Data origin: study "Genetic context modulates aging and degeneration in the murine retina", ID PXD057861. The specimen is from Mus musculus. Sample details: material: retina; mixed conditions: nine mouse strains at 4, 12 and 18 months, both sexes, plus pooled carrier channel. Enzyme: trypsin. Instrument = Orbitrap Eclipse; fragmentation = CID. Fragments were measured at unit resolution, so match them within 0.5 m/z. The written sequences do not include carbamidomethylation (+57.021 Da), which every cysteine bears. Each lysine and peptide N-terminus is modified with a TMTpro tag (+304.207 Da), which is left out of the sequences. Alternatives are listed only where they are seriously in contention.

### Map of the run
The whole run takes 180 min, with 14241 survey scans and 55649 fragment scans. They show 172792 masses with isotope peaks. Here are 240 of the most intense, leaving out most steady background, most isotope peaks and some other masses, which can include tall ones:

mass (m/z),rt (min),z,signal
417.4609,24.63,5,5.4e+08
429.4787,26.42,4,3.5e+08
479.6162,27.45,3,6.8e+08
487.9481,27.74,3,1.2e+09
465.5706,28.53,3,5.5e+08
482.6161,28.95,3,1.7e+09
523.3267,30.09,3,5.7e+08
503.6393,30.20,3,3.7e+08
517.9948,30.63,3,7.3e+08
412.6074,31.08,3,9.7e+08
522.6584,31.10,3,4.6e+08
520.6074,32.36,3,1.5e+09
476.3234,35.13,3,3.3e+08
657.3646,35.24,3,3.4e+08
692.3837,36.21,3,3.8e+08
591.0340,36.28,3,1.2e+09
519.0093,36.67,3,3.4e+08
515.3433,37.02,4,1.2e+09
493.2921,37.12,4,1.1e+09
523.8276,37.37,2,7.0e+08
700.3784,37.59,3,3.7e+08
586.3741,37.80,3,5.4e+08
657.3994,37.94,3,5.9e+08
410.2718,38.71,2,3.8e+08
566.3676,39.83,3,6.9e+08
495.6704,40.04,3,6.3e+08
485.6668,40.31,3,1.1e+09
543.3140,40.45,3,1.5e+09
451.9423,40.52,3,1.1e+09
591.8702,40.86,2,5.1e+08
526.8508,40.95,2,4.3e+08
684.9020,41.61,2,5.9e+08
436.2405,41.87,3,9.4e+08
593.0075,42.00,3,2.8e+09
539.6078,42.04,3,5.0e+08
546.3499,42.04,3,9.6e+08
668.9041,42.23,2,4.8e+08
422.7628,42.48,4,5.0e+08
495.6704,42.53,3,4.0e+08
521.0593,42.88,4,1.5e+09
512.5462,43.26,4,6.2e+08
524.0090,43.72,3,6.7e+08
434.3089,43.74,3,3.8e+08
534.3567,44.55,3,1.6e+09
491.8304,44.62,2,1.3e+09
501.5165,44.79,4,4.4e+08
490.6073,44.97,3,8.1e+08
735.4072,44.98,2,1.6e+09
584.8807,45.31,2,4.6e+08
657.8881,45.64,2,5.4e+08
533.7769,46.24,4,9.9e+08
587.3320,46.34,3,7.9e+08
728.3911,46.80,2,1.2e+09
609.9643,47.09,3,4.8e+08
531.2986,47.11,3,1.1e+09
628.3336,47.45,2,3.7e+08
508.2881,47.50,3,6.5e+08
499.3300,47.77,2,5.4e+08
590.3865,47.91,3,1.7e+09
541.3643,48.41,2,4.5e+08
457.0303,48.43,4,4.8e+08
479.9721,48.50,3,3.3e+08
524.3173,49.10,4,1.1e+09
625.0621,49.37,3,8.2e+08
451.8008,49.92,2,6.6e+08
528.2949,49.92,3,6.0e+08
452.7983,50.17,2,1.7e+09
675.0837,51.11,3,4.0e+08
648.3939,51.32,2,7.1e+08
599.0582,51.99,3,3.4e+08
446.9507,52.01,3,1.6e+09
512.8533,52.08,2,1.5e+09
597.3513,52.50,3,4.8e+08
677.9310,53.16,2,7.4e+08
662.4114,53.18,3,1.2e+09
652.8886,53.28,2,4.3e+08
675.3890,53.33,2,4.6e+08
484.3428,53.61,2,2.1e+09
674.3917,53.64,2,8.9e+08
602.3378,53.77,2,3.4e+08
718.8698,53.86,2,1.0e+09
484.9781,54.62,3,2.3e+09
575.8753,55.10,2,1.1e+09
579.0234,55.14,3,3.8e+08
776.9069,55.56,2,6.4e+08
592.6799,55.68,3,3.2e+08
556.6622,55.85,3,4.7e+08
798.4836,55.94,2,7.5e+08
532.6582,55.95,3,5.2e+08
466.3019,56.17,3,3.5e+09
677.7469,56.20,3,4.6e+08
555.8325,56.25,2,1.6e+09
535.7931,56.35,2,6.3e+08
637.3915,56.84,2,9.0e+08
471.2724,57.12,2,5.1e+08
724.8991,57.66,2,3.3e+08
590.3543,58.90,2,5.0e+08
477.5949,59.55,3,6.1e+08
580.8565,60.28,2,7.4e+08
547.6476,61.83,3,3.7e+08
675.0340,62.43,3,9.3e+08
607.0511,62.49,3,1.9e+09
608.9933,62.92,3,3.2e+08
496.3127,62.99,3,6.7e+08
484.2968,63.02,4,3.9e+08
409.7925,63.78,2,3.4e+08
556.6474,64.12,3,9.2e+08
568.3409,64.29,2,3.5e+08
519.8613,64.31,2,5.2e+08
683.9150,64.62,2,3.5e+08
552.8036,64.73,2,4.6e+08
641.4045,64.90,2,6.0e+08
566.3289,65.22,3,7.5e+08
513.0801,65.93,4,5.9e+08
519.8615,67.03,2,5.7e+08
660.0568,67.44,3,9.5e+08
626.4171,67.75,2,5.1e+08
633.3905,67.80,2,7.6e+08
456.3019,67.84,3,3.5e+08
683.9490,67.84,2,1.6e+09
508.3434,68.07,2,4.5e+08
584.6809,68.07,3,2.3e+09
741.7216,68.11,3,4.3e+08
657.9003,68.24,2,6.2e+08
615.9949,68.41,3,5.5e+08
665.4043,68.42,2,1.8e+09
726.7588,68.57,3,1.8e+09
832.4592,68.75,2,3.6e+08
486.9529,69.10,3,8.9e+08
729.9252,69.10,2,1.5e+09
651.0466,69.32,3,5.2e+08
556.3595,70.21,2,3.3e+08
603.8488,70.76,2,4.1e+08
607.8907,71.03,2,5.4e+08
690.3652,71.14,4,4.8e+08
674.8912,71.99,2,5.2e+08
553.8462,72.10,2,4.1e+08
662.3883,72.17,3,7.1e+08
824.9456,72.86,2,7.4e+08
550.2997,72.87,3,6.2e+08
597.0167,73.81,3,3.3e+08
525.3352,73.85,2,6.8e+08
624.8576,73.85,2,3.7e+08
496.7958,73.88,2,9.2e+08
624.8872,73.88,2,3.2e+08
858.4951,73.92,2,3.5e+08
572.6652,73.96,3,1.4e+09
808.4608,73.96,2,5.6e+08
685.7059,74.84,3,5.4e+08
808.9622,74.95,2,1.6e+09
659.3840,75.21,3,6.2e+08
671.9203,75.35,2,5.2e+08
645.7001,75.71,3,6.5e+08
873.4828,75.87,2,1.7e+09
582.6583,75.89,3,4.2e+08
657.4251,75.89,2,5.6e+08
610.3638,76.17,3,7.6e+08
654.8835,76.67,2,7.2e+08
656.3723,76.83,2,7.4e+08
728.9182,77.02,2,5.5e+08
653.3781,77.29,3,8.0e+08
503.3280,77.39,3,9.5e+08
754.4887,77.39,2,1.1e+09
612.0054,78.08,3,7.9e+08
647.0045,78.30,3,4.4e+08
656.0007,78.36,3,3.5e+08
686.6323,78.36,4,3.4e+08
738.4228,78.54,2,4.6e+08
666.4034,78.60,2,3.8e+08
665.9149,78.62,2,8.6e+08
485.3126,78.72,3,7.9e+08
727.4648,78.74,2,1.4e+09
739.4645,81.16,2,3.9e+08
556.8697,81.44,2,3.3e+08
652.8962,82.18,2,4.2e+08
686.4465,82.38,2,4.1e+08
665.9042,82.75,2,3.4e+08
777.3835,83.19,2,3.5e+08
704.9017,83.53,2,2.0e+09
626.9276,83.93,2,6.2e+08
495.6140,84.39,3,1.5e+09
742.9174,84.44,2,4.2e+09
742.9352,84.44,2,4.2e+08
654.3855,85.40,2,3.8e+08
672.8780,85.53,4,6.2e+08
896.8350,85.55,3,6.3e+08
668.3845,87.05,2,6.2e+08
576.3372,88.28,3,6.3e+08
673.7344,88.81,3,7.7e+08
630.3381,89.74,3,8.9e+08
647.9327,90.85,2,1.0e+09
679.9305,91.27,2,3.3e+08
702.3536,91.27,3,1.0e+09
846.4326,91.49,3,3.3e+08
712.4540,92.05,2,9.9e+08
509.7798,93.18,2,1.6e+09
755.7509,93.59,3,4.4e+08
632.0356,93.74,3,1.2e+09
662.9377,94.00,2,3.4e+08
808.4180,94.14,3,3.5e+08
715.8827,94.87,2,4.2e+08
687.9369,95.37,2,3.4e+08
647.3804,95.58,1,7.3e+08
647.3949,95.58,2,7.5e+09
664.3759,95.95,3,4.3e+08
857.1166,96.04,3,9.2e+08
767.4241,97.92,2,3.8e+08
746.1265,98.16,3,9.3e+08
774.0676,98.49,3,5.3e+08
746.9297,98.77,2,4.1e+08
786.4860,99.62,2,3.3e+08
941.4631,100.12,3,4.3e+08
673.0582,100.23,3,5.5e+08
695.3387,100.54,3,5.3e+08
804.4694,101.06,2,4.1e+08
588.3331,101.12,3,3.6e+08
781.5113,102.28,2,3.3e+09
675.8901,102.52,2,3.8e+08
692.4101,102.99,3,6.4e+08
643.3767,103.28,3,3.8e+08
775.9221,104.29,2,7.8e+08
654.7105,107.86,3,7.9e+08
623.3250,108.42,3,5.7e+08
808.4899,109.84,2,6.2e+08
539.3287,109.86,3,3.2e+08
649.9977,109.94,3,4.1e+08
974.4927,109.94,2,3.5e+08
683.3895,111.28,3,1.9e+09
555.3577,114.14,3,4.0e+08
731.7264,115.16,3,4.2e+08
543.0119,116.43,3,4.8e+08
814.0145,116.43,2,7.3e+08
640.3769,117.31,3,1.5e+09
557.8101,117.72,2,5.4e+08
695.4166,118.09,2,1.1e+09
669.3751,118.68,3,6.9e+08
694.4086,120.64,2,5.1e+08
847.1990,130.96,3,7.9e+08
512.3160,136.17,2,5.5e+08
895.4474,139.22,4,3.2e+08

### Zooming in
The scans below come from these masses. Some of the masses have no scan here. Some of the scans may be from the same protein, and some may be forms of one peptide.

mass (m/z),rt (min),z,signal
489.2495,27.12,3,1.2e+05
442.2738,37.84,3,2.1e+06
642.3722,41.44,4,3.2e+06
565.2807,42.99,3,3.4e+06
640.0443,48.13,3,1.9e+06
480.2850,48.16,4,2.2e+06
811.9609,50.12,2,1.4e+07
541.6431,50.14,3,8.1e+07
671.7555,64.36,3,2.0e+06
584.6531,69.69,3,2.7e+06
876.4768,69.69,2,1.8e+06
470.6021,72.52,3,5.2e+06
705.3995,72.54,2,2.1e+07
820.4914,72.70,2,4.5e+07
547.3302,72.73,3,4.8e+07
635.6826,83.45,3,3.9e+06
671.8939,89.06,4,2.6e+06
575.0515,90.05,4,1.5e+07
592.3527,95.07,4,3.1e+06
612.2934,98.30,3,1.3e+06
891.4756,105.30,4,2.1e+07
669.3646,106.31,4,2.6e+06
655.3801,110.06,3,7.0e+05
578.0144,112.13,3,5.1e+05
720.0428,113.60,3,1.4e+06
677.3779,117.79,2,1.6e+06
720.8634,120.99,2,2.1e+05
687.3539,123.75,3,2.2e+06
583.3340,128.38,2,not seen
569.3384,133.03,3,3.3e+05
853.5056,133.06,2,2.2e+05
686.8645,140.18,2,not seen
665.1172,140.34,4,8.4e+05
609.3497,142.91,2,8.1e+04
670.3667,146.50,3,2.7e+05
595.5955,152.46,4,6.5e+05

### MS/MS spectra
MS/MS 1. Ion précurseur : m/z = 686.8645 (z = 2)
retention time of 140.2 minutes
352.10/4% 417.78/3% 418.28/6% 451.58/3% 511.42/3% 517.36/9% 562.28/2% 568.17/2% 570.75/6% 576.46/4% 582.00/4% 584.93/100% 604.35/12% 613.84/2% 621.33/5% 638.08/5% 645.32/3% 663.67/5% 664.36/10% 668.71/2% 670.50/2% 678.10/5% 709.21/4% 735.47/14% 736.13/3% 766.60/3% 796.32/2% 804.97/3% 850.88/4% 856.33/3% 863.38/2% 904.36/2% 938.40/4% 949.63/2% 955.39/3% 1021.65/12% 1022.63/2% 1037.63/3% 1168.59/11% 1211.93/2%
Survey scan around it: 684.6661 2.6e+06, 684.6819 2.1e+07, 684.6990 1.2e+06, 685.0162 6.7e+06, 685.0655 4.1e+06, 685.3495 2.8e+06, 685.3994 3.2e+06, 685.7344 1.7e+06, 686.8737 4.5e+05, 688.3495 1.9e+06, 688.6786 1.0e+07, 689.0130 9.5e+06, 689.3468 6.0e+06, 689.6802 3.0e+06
Call: IVFADGNFW
Posterior probability: 99%
Identified fragments: 352.10 (y2), 418.28 (b1), 517.36 (b2), 664.36 (b3), 709.21 (y6), 735.47 (b4), 856.33 (y7), 938.40 (y8-NH3), 955.39 (y8), 1021.65 (b7), 1022.63 (b7 M+1), 1168.59 (b8)

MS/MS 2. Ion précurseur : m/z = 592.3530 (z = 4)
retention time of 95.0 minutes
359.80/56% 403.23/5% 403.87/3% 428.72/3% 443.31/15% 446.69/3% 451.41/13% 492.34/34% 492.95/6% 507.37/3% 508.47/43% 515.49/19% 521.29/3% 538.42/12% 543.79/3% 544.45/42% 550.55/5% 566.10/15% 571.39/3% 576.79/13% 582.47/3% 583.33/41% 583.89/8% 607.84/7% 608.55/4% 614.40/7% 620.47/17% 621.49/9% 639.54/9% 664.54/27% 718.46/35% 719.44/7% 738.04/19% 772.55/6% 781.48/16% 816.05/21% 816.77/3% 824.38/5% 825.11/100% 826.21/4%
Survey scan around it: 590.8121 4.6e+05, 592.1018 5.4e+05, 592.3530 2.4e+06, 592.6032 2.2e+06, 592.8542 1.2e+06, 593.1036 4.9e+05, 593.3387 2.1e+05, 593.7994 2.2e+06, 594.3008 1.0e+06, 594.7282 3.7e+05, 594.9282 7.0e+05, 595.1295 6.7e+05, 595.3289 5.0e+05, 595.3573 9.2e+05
Call: SKDFQLFSSPLGK
Posterior probability: 99%
Identified fragments: 359.80 (y4++), 451.41 (y1), 508.47 (y2), 576.79 (y8++), 664.54 (b6++), 718.46 (y4), 719.44 (y4 M+1), 738.04 (b7++), 781.48 (b8++), 816.05 (b9-H2O++), 825.11 (b9++)

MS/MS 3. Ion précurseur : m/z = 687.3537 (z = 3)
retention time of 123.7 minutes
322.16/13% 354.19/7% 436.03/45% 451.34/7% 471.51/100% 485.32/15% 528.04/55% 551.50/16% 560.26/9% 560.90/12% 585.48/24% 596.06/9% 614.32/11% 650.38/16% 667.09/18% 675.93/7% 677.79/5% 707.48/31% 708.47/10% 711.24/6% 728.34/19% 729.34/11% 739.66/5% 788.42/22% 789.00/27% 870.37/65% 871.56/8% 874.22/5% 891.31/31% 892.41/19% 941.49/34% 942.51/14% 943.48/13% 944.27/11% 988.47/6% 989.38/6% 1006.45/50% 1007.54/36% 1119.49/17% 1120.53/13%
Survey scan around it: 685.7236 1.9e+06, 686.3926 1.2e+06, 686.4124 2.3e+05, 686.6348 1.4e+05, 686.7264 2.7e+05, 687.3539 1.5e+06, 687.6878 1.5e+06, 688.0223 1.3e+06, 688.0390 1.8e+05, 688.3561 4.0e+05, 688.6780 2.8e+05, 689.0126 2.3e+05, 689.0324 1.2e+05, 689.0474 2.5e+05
Call: FVVGYALDYNEYFR
Posterior probability: 99%
Identified fragments: 322.16 (y2), 354.19 (b4++), 471.51 (b6++), 485.32 (y3), 528.04 (b7++), 560.26 (y8++), 585.48 (b8++), 596.06 (y9++), 614.32 (y4), 650.38 (b3), 667.09 (b9++), 677.79 (y10++), 707.48 (b4), 708.47 (b4 M+1), 711.24 (y5-NH3), 728.34 (y5), 729.34 (y5 M+1), 788.42 (b11++), 870.37 (b12++ or b5), 891.31 (y6), 892.41 (y6 M+1), 941.49 (b6), 942.51 (b6 M+1), 988.47 (y7-H2O), 989.38 (y7-NH3), 1006.45 (y7), 1007.54 (y7 M+1), 1119.49 (y8), 1120.53 (y8 M+1)

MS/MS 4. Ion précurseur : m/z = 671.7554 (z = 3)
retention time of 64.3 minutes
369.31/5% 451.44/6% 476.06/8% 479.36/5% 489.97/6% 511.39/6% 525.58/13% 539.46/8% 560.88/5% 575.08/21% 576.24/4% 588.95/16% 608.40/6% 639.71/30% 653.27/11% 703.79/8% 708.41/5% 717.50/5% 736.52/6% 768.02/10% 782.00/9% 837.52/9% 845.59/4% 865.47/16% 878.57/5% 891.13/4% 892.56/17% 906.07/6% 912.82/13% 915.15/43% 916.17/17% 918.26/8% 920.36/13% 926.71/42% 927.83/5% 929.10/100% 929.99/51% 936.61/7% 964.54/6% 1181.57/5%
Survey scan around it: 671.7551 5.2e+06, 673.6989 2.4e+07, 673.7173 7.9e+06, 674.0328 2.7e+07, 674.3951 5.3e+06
Call: KVQIQVEEK
Posterior probability: 90%
Identified fragments: 369.31 (b1++), 451.44 (y1), 525.58 (y6++), 539.46 (b4++), 653.27 (b6++), 717.50 (b7++), 782.00 (b8++), 964.54 (b3)

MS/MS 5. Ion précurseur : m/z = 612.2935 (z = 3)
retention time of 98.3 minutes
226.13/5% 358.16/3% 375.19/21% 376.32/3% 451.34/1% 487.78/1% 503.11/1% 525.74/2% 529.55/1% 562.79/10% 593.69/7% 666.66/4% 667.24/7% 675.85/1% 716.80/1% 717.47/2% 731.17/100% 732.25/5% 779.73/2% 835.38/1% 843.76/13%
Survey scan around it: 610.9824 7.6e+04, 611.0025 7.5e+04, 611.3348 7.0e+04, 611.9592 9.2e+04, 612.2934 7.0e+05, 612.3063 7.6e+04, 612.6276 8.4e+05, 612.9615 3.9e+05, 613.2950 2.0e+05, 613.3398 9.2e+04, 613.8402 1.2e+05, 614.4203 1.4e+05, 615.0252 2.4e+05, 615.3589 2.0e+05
Call: HWNEWGAFQPQM
Posterior probability: 99%
Identified fragments: 358.16 (y3-NH3), 375.19 (y3), 376.32 (y3 M+1), 593.69 (b7++), 667.24 (b8++), 731.17 (b9++), 779.73 (b10++), 843.76 (b11++)

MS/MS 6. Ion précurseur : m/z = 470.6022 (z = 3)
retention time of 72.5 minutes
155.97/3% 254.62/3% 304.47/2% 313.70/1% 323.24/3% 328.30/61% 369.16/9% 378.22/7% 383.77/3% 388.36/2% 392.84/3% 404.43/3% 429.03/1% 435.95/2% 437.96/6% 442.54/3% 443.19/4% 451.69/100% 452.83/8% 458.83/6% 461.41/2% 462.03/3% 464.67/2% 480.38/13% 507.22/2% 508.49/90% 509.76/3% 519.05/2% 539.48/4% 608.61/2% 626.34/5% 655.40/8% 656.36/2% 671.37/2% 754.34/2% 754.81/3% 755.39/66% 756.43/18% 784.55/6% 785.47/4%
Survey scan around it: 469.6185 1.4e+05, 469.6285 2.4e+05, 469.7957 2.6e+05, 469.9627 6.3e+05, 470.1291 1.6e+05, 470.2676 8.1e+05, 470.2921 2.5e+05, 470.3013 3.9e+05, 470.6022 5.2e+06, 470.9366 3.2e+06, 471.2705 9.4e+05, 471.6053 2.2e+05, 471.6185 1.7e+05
Call: SFSEFGK
Posterior probability: 99%
Identified fragments: 328.30 (y3++), 369.16 (b4-H2O++), 378.22 (b4++), 392.84 (y4++), 451.69 (b5++ or y1), 480.38 (b6++), 508.49 (y2), 539.48 (b2), 626.34 (b3), 655.40 (y3), 656.36 (y3 M+1), 755.39 (b4), 756.43 (b4 M+1), 784.55 (y4)

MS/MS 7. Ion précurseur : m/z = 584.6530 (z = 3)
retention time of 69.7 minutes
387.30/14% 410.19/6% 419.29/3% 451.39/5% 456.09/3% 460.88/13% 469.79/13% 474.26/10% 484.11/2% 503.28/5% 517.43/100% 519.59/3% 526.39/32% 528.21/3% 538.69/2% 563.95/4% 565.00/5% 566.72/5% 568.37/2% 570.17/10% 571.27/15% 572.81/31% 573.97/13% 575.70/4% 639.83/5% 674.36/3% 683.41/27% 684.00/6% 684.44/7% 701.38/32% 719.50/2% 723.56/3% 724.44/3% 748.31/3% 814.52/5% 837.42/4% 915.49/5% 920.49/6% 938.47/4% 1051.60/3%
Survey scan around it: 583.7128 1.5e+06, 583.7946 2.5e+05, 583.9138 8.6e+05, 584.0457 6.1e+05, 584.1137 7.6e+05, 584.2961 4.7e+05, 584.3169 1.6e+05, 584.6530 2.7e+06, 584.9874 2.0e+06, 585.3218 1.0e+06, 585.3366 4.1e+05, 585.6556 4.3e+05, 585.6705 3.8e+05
Call: LSSSSATLLNSPDR
Posterior probability: 90%
Identified fragments: 387.30 (y3), 460.88 (b7-H2O++), 469.79 (b7++), 474.26 (y4), 517.43 (b8-H2O++), 526.39 (b8++), 571.27 (y5-NH3), 674.36 (b11-H2O++), 683.41 (b11++ or y6-H2O), 701.38 (y6), 814.52 (y7), 837.42 (b6), 915.49 (y8), 920.49 (b7-H2O), 938.47 (b7), 1051.60 (b8)

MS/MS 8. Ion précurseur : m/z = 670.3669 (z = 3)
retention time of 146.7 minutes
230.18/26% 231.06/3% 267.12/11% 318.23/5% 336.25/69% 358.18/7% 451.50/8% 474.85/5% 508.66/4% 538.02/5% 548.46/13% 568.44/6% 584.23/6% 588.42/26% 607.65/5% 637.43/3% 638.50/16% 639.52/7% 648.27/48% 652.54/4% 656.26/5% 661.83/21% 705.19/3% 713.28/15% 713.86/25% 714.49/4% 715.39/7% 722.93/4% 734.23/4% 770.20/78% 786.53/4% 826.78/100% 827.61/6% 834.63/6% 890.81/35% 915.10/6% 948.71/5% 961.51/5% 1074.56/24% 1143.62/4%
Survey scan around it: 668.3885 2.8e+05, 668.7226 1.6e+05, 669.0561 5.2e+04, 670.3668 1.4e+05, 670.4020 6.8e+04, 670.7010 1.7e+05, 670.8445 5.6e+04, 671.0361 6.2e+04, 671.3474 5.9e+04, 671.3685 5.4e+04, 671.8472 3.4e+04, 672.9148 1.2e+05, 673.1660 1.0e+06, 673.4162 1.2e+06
Call: YGLPVNFQAMLLQPN
Posterior probability: 90%
Identified fragments: 230.18 (y2), 358.18 (y3), 548.46 (b7++), 584.23 (y5), 638.50 (b3), 639.52 (b3 M+1), 648.27 (b9++), 713.86 (b10++), 715.39 (y6), 770.20 (b11++), 786.53 (y7), 826.78 (b12++), 834.63 (b5), 890.81 (b13++), 948.71 (b6)

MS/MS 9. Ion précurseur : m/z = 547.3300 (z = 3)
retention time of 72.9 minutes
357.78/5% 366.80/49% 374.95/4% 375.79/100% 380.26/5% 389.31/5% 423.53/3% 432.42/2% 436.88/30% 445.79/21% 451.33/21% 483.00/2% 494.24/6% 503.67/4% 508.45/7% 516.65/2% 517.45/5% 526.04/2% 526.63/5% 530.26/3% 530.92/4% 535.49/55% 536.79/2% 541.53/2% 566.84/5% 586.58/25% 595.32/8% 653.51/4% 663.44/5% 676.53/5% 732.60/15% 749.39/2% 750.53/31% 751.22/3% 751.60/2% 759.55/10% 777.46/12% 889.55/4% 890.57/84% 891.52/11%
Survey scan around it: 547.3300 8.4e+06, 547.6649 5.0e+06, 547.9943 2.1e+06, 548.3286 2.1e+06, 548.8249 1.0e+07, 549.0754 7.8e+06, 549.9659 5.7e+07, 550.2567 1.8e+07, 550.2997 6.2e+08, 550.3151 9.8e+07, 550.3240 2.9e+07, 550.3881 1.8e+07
Call: ELETLPTTK
Posterior probability: 98%
Identified fragments: 366.80 (y4-H2O++), 375.79 (y4++), 380.26 (b4-H2O++), 389.31 (b4++), 432.42 (y5++), 436.88 (b5-H2O++), 445.79 (b5++), 451.33 (y1), 483.00 (y6++), 586.58 (b8-H2O++), 653.51 (y3), 676.53 (b3), 750.53 (y4), 759.55 (b4-H2O), 777.46 (b4), 890.57 (b5), 891.52 (b5 M+1)

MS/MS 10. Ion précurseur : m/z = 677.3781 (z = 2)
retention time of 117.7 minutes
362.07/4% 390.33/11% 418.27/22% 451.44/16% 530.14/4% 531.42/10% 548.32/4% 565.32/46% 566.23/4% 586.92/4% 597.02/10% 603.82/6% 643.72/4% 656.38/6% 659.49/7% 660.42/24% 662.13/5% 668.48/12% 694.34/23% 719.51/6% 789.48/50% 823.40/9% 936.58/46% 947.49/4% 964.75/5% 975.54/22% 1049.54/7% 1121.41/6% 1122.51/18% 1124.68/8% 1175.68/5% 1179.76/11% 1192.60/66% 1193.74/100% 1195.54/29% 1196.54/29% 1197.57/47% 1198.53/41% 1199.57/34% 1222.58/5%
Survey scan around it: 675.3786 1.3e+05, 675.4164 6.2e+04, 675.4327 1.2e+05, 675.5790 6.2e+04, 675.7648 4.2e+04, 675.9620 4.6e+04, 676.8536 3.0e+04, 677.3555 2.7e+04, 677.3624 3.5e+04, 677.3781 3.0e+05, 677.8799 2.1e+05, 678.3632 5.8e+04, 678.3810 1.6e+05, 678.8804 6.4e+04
Call: ILEEWFGR
Posterior probability: 99%
Identified fragments: 390.33 (a1), 418.27 (b1), 531.42 (b2), 548.32 (y4-NH3), 565.32 (y4), 566.23 (y4 M+1), 660.42 (b3), 668.48 (prec-H2O++), 694.34 (y5), 789.48 (b4), 823.40 (y6), 936.58 (y7), 947.49 (a5), 975.54 (b5), 1122.51 (b6), 1179.76 (b7)

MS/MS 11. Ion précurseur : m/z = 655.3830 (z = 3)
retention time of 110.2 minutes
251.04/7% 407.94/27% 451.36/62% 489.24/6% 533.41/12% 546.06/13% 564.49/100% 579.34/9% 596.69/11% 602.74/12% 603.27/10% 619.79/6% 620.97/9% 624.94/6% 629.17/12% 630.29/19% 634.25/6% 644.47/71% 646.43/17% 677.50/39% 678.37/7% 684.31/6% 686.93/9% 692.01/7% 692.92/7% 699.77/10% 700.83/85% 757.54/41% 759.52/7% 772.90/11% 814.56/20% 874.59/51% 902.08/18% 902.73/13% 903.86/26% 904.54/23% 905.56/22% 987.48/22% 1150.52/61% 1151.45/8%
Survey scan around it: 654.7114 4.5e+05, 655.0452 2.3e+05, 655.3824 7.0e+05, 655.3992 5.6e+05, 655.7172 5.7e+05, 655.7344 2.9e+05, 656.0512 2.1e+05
Call: DLPEDLYHLIK
Posterior probability: 99%
Identified fragments: 407.94 (y4++), 451.36 (y1), 489.24 (y5++), 533.41 (b2), 546.06 (y6++), 564.49 (y2), 603.27 (y7++), 630.29 (b3), 644.47 (b8++), 677.50 (y3), 678.37 (y3 M+1), 692.01 (b9-H2O++), 700.83 (b9++), 757.54 (b10++), 759.52 (b4), 772.90 (y10++), 814.56 (y4), 874.59 (b5), 987.48 (b6), 1150.52 (b7), 1151.45 (b7 M+1)

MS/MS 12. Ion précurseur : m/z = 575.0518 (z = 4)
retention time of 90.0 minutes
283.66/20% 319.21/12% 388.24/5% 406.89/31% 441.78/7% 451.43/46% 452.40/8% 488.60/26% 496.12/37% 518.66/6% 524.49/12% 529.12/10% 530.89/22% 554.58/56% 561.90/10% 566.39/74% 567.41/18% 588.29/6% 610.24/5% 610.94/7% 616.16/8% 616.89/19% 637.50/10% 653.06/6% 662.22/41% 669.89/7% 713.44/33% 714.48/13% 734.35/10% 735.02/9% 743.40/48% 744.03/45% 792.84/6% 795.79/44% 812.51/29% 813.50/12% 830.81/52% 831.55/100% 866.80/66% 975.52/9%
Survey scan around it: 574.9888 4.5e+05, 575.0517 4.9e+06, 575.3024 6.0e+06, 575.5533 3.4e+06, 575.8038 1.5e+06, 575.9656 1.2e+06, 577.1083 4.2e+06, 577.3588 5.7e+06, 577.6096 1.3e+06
Call: GFGFVYFQSHDAADK
Posterior probability: 99%
Identified fragments: 283.66 (y2++ or b3++), 319.21 (y3++), 406.89 (b5++), 441.78 (y9+++), 451.43 (y1), 452.40 (y1 M+1), 496.12 (y10+++), 524.49 (y7++), 529.12 (y11+++), 561.90 (b7++), 566.39 (y2 or b3), 588.29 (y8++), 616.89 (b8-H2O++), 637.50 (y3), 653.06 (y9-H2O++), 662.22 (y9++), 713.44 (b4), 714.48 (b4 M+1), 743.40 (y10++), 792.84 (y11++), 795.79 (b11++), 812.51 (b5), 813.50 (b5 M+1), 830.81 (b12++), 866.80 (y12++ or b13++), 975.52 (b6)

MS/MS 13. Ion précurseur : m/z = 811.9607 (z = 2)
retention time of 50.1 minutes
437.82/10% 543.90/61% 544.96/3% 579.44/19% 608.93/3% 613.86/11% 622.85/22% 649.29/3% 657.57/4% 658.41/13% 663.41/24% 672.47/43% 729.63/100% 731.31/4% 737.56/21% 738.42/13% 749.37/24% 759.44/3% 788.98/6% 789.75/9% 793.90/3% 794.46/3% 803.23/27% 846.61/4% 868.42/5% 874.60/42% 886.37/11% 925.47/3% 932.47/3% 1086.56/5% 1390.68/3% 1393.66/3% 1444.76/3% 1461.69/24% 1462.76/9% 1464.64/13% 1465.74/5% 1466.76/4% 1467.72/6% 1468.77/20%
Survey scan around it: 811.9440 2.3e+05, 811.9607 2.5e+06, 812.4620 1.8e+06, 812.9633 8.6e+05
Call: KHPDASVNF
Posterior probability: 99%
Identified fragments: 543.90 (b4++), 579.44 (b5++), 613.86 (b6-H2O++), 622.85 (b6++), 663.41 (b7-H2O++), 672.47 (b7++), 729.63 (b8++), 731.31 (y7-H2O), 737.56 (b1), 738.42 (b1 M+1), 749.37 (y7), 803.23 (prec-H2O++), 846.61 (a2), 868.42 (y8-H2O), 874.60 (b2), 886.37 (y8), 1086.56 (b4)

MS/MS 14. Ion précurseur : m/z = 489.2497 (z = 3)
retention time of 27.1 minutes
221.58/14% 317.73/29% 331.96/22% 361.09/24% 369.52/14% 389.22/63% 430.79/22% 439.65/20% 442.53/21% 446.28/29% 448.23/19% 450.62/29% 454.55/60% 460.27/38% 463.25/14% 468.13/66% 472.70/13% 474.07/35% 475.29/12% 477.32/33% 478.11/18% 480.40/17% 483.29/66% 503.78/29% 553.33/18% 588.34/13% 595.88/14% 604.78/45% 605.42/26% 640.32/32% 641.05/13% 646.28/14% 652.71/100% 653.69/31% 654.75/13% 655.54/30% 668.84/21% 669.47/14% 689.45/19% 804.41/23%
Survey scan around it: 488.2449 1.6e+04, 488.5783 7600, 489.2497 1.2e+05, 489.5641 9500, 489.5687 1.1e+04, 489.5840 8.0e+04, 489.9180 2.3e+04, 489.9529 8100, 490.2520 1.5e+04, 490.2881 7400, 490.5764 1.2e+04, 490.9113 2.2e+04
Call: HGYDTQVGER
Posterior probability: 99%
Identified fragments: 331.96 (b3++), 361.09 (y3), 389.22 (b4++), 430.79 (b5-H2O++), 439.65 (b5++), 460.27 (y4), 483.29 (prec-H2O+++), 503.78 (b6++ or y9-H2O++), 553.33 (b7++), 588.34 (y5), 646.28 (b9++), 689.45 (y6), 804.41 (y7)

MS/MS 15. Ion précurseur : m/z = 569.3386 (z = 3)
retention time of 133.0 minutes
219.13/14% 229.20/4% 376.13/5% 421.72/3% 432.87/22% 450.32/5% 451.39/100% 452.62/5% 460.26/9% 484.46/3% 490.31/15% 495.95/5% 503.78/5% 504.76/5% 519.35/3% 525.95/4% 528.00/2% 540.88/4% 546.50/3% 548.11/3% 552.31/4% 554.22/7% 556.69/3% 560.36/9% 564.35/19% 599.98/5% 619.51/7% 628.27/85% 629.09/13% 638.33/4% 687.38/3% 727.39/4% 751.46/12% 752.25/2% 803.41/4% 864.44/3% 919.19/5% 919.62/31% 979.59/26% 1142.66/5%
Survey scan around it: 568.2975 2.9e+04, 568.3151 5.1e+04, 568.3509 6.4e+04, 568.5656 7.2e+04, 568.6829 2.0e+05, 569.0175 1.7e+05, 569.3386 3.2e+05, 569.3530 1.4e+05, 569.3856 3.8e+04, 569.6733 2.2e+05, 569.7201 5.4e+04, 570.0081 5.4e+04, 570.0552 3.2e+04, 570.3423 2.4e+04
Call: FADLLDYIK
Posterior probability: 99%
Identified fragments: 421.72 (y4++), 432.87 (b5++), 451.39 (y1), 490.31 (b6++), 525.95 (y6-H2O++), 546.50 (y2-H2O), 564.35 (y2), 628.27 (b8++ or y8++), 638.33 (b3), 727.39 (y3), 751.46 (b4), 864.44 (b5), 979.59 (b6), 1142.66 (b7)

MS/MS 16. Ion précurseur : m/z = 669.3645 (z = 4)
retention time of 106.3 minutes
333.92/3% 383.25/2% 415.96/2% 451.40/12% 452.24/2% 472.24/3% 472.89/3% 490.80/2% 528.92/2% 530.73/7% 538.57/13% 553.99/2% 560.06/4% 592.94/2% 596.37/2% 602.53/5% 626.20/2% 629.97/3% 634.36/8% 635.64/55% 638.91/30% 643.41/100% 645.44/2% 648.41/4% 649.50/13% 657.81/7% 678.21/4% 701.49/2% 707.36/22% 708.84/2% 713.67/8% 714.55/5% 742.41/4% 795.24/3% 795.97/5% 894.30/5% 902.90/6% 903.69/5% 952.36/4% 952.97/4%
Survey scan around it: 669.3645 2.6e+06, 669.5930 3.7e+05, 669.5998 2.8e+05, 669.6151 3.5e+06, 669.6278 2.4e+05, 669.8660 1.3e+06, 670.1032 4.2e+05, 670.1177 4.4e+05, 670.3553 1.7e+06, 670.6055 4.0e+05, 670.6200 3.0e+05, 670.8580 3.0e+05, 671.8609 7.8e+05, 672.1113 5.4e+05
Call: QLM[+15.9949]HERLFGHSSTSALSAILR
Posterior probability: 30%
Runners-up: none of these (confidence 70%)
Identified fragments: 472.24 (y4), 638.91 (b14-H2O+++)

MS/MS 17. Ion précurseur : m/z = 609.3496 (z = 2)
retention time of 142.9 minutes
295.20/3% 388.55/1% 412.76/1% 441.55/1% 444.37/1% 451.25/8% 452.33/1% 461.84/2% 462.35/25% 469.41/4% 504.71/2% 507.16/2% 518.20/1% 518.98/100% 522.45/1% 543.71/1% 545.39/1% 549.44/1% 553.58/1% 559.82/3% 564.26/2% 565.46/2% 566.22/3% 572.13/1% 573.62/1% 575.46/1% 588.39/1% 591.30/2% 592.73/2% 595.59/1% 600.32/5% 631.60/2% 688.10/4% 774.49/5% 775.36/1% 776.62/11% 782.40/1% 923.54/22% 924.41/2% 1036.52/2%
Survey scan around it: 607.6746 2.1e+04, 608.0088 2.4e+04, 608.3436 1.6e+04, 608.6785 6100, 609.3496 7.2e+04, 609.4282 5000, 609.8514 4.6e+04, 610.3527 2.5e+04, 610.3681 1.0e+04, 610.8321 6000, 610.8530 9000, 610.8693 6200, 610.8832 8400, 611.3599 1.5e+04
Call: MIGGLFIY
Posterior probability: 99%
Identified fragments: 295.20 (y2), 600.32 (prec-H2O++), 776.62 (b5), 923.54 (b6), 924.41 (b6 M+1)

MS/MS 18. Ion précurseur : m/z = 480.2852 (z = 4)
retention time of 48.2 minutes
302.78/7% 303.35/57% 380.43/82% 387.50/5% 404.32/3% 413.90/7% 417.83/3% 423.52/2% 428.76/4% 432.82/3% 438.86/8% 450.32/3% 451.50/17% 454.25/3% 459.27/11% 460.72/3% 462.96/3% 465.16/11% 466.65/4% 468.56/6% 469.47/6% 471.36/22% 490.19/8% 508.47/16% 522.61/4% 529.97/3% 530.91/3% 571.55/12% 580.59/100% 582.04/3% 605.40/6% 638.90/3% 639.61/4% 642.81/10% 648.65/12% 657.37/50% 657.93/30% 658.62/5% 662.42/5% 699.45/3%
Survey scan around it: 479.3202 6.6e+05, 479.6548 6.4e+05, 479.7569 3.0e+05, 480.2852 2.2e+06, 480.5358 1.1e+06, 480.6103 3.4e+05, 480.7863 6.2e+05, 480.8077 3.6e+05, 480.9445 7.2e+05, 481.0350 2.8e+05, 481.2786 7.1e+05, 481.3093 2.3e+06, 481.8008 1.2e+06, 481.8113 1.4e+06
Call: RQVCPLTPGPGK
Posterior probability: 99%
Identified fragments: 303.35 (y3++), 380.43 (y5++), 451.50 (y1), 508.47 (y2), 529.97 (b6++), 571.55 (b7-H2O++ or b2-H2O), 580.59 (b7++), 605.40 (y3), 648.65 (b9-H2O++), 657.37 (b9++), 662.42 (y4)

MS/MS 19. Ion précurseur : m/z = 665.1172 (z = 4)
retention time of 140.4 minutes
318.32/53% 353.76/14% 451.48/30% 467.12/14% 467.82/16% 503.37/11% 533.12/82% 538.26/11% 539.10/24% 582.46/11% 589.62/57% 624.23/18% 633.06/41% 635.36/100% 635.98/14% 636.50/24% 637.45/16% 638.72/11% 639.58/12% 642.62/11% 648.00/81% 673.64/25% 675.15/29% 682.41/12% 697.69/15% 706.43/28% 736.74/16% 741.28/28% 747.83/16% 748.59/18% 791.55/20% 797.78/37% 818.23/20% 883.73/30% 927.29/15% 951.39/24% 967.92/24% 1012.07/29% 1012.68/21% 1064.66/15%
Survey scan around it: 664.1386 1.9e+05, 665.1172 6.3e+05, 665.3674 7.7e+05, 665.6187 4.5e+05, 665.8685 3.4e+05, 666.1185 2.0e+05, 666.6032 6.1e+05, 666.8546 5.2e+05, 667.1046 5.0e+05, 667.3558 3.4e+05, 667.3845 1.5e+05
Call: DSWNSGIISVMSALSVAPSK
Posterior probability: 99%
Identified fragments: 318.32 (y3++), 353.76 (y4++), 451.48 (y1), 503.37 (y7++), 538.26 (y2), 539.10 (y8++), 582.46 (y9++), 633.06 (b9++), 635.36 (y3), 648.00 (y10++), 682.41 (b10++), 697.69 (y11++), 706.43 (y4), 741.28 (y12++), 747.83 (b11++), 791.55 (b12++), 797.78 (y13++), 883.73 (b14++), 927.29 (b15++), 951.39 (b6), 1012.07 (b17++), 1064.66 (b7)

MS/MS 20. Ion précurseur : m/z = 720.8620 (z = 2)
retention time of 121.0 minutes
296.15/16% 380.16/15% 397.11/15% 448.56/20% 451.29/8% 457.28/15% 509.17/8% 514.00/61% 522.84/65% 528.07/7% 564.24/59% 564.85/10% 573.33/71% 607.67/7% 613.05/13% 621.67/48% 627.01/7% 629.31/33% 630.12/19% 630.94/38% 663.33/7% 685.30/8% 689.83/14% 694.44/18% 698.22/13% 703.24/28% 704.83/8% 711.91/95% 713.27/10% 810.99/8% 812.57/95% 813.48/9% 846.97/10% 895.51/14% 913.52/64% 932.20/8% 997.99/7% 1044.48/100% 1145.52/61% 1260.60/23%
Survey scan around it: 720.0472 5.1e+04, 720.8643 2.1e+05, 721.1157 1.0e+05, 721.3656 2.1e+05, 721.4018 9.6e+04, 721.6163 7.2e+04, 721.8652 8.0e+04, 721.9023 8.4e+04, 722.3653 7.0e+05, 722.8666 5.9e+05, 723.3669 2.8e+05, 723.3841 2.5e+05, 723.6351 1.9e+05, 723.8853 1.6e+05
Call: GFGFVTMTNY
Posterior probability: 99%
Identified fragments: 296.15 (y2), 380.16 (y3-NH3), 397.11 (y3), 509.17 (b2), 528.07 (y4), 629.31 (y5), 685.30 (a4), 711.91 (prec-H2O++), 713.27 (b4), 812.57 (b5), 813.48 (b5 M+1), 895.51 (b6-H2O), 913.52 (b6), 932.20 (y8), 1044.48 (b7), 1145.52 (b8)

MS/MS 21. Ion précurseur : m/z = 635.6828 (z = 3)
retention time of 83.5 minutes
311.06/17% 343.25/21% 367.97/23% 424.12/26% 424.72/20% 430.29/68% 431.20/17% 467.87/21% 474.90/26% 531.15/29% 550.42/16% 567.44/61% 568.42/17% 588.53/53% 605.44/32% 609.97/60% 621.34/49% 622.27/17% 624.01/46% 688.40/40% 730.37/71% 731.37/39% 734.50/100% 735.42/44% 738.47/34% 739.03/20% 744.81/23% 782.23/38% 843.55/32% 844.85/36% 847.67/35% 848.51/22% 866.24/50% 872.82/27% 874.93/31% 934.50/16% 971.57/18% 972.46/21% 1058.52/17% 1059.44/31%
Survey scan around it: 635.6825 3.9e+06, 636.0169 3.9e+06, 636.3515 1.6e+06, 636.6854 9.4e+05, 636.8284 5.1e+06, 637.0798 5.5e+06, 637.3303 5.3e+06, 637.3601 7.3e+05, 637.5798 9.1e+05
Call: NMALLSQLYHSPAR
Posterior probability: 99%
Identified fragments: 343.25 (y3), 367.97 (b4++), 430.29 (y4), 431.20 (y4 M+1), 467.87 (b6++), 550.42 (b2), 567.44 (y5), 568.42 (y5 M+1), 588.53 (b8++), 621.34 (b3), 622.27 (b3 M+1), 730.37 (y6), 731.37 (y6 M+1), 734.50 (b4), 735.42 (b4 M+1), 738.47 (b10++), 782.23 (b11++), 843.55 (y7), 847.67 (b5), 848.51 (b5 M+1), 866.24 (b13++), 934.50 (b6), 971.57 (y8), 1058.52 (y9)

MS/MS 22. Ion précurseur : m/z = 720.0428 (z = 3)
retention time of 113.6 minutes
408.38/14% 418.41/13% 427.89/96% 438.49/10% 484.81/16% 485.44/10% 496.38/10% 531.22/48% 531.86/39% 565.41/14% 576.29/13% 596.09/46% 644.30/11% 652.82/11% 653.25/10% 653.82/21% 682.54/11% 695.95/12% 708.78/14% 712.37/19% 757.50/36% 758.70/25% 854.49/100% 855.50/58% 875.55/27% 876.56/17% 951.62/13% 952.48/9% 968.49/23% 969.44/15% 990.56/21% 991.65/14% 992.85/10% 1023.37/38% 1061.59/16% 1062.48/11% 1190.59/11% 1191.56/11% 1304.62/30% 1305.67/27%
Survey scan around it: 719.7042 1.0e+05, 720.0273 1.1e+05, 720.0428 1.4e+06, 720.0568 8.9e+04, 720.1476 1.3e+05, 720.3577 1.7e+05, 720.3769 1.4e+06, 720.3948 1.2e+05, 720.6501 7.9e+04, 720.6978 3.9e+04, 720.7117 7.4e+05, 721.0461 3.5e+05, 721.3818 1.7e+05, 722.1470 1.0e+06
Call: IFFYDAENPPGSEVLR
Posterior probability: 99%
Identified fragments: 418.41 (b1), 427.89 (y8++), 484.81 (y9++), 565.41 (b2), 596.09 (b7++), 652.82 (b8++), 712.37 (b3), 757.50 (y7), 854.49 (y8), 855.50 (y8 M+1), 875.55 (b4), 876.56 (b4 M+1), 968.49 (y9), 969.44 (y9 M+1), 990.56 (b5), 991.65 (b5 M+1), 1061.59 (b6), 1062.48 (b6 M+1), 1190.59 (b7), 1304.62 (b8), 1305.67 (b8 M+1)

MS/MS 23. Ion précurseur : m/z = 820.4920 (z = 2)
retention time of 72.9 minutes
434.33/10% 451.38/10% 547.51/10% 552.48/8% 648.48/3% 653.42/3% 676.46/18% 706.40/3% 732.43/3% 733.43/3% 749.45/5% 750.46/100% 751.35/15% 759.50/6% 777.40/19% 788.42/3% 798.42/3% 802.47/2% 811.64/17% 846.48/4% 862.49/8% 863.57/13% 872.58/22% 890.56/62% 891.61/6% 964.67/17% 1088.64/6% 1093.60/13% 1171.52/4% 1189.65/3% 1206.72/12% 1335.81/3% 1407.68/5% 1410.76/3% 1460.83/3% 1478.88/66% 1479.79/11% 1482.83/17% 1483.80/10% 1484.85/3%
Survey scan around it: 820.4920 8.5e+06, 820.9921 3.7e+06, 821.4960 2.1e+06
The same neutral mass as scan 9, in a different charge state and at about the same time. The peaks in common include scan 9's b3, b4, b5, y1, y3 and y4.
Call: ELETLPTTK
Posterior probability: 99%
Identified fragments: 434.33 (b1), 451.38 (y1), 547.51 (b2 or y7++), 552.48 (y2), 648.48 (a3), 653.42 (y3), 676.46 (b3), 732.43 (y4-H2O), 749.45 (a4), 750.46 (y4), 751.35 (y4 M+1), 759.50 (b4-H2O), 777.40 (b4), 811.64 (prec-H2O++), 846.48 (y5-NH3), 862.49 (a5), 863.57 (y5), 872.58 (b5-H2O), 890.56 (b5), 891.61 (b5 M+1), 964.67 (y6), 1088.64 (b7), 1093.60 (y7), 1206.72 (y8)

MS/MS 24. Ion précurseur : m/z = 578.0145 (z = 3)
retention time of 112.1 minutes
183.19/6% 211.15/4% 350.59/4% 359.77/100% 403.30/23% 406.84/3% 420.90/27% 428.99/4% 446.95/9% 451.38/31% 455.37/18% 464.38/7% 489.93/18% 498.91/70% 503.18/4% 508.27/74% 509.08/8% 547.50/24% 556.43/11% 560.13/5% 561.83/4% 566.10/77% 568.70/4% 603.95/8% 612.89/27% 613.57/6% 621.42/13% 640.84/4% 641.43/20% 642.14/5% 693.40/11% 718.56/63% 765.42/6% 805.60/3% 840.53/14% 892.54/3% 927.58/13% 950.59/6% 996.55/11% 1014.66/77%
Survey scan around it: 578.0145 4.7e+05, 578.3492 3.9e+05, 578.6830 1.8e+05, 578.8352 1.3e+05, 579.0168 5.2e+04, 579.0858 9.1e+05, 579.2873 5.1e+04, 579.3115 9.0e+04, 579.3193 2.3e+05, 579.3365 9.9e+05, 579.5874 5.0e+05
Relative to scan 2, this peptide measures about 634.36 Da lighter. Shared peaks include that scan's y1, y4 and y4++. Shifted by that mass, divided by the ion's charge: that scan's b7++ to 420.90 (b4++ here), b8++ to 464.38 (b5++ here).
Call: FQLFSSPLGK
Posterior probability: 99%
Identified fragments: 359.77 (y4++), 403.30 (y5++), 420.90 (b4++), 446.95 (y6++), 451.38 (y1), 455.37 (b5-H2O++), 464.38 (b5++), 498.91 (b6-H2O++), 508.27 (y2 or b6++), 547.50 (b7-H2O++), 556.43 (b7++), 603.95 (b8-H2O++), 612.89 (b8++), 621.42 (y3), 640.84 (y9++), 693.40 (b3), 718.56 (y4), 805.60 (y5), 840.53 (b4), 892.54 (y6), 927.58 (b5), 996.55 (b6-H2O), 1014.66 (b6)

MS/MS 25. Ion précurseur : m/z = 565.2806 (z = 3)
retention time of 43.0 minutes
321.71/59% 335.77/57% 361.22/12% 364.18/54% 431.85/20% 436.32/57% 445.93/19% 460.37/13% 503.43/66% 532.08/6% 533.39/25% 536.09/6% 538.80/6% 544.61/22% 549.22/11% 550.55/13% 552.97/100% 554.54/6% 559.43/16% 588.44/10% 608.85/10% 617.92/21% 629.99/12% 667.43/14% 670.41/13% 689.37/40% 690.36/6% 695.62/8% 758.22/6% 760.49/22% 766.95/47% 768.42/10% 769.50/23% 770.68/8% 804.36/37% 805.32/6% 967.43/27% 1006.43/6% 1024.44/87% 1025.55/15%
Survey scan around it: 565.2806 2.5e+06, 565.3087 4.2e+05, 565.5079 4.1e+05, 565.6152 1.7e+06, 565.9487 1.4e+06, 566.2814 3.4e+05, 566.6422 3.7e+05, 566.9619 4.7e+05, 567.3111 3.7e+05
Against scan 14, the neutral mass is about 228.09 Da heavier. Shared peaks include scan 14's y3, y4, y5, y6 and y7. Moved by the same mass, divided by the ion's charge: scan 14's b3++ to 445.93 (b5++ here), b4++ to 503.43 (b6++ here), b7++ to 667.43 (b9++ here), b9++ to 760.49 (b11++ here).
Call: MPHGYDTQVGER
Posterior probability: 99%
Identified fragments: 335.77 (b3++), 361.22 (y3), 364.18 (b4++), 436.32 (b1), 445.93 (b5++), 460.37 (y4), 503.43 (b6++), 533.39 (b2), 559.43 (prec-H2O+++), 588.44 (y5), 608.85 (b8-H2O++), 617.92 (b8++), 629.99 (y11++), 667.43 (b9++), 670.41 (b3), 689.37 (y6), 690.36 (y6 M+1), 760.49 (b11++), 804.36 (y7), 805.32 (y7 M+1), 967.43 (y8), 1006.43 (y9-H2O), 1024.44 (y9), 1025.55 (y9 M+1)

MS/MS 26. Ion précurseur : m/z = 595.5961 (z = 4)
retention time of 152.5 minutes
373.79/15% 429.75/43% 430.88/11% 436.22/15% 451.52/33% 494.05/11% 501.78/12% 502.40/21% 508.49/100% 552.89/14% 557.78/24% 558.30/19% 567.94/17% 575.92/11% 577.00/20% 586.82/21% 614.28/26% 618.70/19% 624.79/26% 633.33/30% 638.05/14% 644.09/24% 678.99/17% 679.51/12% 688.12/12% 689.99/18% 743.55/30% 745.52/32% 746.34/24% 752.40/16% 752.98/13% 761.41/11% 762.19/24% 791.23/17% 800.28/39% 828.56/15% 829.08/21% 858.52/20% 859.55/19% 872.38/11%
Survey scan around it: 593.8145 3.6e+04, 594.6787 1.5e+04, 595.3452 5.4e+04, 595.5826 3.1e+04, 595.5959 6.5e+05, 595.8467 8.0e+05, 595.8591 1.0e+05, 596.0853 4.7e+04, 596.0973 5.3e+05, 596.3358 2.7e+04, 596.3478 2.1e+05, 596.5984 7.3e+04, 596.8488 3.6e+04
Call: IDVLLQQIEELGSEGK
Posterior probability: 90%
Identified fragments: 451.52 (y1), 508.49 (y2), 577.00 (y8++), 633.33 (y9++), 678.99 (b9++), 743.55 (b10++), 745.52 (b4), 761.41 (y11++), 791.23 (b11-H2O++), 800.28 (b11++), 828.56 (b12++), 858.52 (b5), 872.38 (b13++)

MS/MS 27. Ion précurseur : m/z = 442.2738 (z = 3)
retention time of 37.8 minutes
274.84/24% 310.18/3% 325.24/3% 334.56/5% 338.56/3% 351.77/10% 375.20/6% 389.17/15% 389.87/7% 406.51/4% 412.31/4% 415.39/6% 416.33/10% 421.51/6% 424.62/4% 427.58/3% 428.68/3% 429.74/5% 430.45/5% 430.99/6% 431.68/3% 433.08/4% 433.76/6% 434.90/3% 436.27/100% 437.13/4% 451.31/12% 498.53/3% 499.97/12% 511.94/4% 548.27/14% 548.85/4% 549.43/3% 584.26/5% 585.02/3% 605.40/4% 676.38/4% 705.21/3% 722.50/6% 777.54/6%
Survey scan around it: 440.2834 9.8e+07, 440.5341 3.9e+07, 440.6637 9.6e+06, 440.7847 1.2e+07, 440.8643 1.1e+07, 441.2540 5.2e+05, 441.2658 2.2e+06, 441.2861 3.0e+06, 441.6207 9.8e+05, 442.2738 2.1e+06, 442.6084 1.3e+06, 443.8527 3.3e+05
Call: GVSQTPK
Posterior probability: 80%
Runners-up: none of these (confidence 20%)
Identified fragments: 274.84 (y2++ or b3++), 389.17 (y4++ or b5++), 436.27 (prec-H2O+++), 451.31 (y1), 548.27 (b3 or y2), 676.38 (b4)

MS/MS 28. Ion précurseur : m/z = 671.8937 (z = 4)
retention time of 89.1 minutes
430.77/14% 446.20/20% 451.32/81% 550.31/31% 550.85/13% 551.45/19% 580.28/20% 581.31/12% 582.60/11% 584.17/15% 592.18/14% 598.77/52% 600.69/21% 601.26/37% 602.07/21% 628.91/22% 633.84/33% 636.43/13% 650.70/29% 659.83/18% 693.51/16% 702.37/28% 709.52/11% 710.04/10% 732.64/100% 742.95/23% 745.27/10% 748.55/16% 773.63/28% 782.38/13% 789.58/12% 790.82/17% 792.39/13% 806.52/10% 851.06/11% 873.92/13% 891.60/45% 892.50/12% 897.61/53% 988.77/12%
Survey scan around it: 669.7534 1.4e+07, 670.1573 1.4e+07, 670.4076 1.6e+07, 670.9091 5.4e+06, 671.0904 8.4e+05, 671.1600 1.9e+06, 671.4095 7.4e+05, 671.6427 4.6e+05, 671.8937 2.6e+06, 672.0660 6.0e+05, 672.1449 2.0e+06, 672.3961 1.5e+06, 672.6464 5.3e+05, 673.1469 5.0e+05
Call: SAVDLTPIVVEDKEEK
Posterior probability: 99%
Identified fragments: 451.32 (y1), 580.28 (y2), 598.77 (y10+++), 601.26 (b9++), 628.91 (y5++), 650.70 (b10++), 693.51 (y6++), 709.52 (y3), 792.39 (y8++), 891.60 (b6), 892.50 (b6 M+1), 897.61 (y10++), 988.77 (b13++ or b7)

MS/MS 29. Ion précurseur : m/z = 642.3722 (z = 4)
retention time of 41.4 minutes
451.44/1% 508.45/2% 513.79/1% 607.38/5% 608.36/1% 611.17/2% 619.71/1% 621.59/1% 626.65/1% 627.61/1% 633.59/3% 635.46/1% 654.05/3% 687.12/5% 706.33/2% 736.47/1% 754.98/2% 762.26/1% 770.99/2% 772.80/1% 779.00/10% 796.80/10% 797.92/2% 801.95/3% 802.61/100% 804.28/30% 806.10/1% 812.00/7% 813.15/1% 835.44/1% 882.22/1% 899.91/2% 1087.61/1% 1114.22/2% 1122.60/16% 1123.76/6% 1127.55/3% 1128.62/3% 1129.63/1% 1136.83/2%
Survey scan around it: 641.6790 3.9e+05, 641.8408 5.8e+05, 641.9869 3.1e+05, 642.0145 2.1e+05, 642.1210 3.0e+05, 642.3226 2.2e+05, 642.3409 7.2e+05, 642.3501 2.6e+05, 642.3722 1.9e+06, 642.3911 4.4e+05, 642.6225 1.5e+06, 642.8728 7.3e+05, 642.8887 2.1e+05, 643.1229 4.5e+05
Call: CKEEENKEVGK
Posterior probability: 90%
Identified fragments: 508.45 (y2), 607.38 (y3), 608.36 (y3 M+1), 687.12 (b9+++), 1127.55 (a4)

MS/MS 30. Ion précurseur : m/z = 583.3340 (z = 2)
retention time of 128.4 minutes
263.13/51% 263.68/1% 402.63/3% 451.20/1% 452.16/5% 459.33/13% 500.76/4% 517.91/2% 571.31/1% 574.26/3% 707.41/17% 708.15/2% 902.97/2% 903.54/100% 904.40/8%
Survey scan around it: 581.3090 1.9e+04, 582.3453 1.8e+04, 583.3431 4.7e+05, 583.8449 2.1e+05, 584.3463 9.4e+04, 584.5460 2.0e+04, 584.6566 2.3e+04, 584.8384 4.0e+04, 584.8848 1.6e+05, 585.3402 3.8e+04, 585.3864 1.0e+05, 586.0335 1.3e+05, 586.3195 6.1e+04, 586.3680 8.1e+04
Call: LSAMPVPF
Posterior probability: 75%
Runners-up: none of these (confidence 25%)
Identified fragments: 263.13 (y2), 459.33 (y4), 574.26 (prec-H2O++), 707.41 (b4), 903.54 (b6), 904.40 (b6 M+1)

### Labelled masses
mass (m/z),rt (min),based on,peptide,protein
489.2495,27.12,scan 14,HGYDTQVGER,Abcb7
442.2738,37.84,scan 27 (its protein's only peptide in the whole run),GVSQTPK (uncertain),"Predicted gene 8334 (A0ABA7IXC4), if the peptide is right (rests on one peptide)"
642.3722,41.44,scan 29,CKEEENKEVGK,Hmgn5
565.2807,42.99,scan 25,MPHGYDTQVGER,Abcb7
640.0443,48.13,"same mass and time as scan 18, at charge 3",RQVCPLTPGPGK,C2cd2l
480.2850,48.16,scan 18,RQVCPLTPGPGK,C2cd2l
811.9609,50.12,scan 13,KHPDASVNF,Hmgb1
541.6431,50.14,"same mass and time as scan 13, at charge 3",KHPDASVNF,Hmgb1
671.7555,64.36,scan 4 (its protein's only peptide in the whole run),KVQIQVEEK,Tmc1 (rests on one peptide)
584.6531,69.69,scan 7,LSSSSATLLNSPDR,Map7
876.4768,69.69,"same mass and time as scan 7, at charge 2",LSSSSATLLNSPDR,Map7
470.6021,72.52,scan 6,SFSEFGK,Hnrnpr
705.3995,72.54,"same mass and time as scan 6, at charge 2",SFSEFGK,Hnrnpr
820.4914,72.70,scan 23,ELETLPTTK,Cryba1
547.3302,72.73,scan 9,ELETLPTTK,Cryba1
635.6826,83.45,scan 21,NMALLSQLYHSPAR,Elavl1
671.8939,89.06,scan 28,SAVDLTPIVVEDKEEK,Chd4
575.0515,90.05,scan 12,GFGFVYFQSHDAADK,Hnrnpa0
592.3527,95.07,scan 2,SKDFQLFSSPLGK,Tf
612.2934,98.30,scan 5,HWNEWGAFQPQM,Crybb1
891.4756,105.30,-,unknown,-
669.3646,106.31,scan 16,QLM[+15.9949]HERLFGHSSTSALSAILR (only a guess),-
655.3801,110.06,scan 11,DLPEDLYHLIK,Rps13
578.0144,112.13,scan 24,FQLFSSPLGK,Tf
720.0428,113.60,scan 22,IFFYDAENPPGSEVLR,Pon1
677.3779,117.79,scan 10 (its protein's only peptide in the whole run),ILEEWFGR,Dis3l2 (rests on one peptide)
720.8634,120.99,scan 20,GFGFVTMTNY,Elavl1 (or a close relative)
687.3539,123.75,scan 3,FVVGYALDYNEYFR,Hprt1
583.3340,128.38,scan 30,LSAMPVPF (uncertain),"Hmgn5, if the peptide is right"
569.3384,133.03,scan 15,FADLLDYIK,Hprt1
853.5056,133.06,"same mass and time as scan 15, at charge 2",FADLLDYIK,Hprt1
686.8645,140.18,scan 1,IVFADGNFW,Oat
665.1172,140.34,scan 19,DSWNSGIISVMSALSVAPSK,Micos13
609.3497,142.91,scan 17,MIGGLFIY,Ap2m1
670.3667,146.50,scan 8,YGLPVNFQAMLLQPN,Atp6v1c1
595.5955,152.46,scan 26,IDVLLQQIEELGSEGK,Luc7l3

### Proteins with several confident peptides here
- Scans 2 and 24: 2 peptides of Serotransferrin (Tf, Q921I1). These scans cover residues 298-310 of its 697 residues.
- Scans 3 and 15: 2 peptides of Hypoxanthine-guanine phosphoribosyltransferase (Hprt1, P00493). These scans cover residues 75-83 and 187-200 of its 218 residues.
- Scans 14 and 25: 2 peptides of Iron-sulfur clusters transporter ABCB7, mitochondrial (Abcb7, Q61102). These scans cover residues 594-605 of its 752 residues.
- Scans 20 and 21: 2 peptides of ELAV-like protein 1 (Elavl1, P70372). These scans cover residues 192-205 and 286-295 of its 326 residues. 1 of the peptides could also come from a close relative.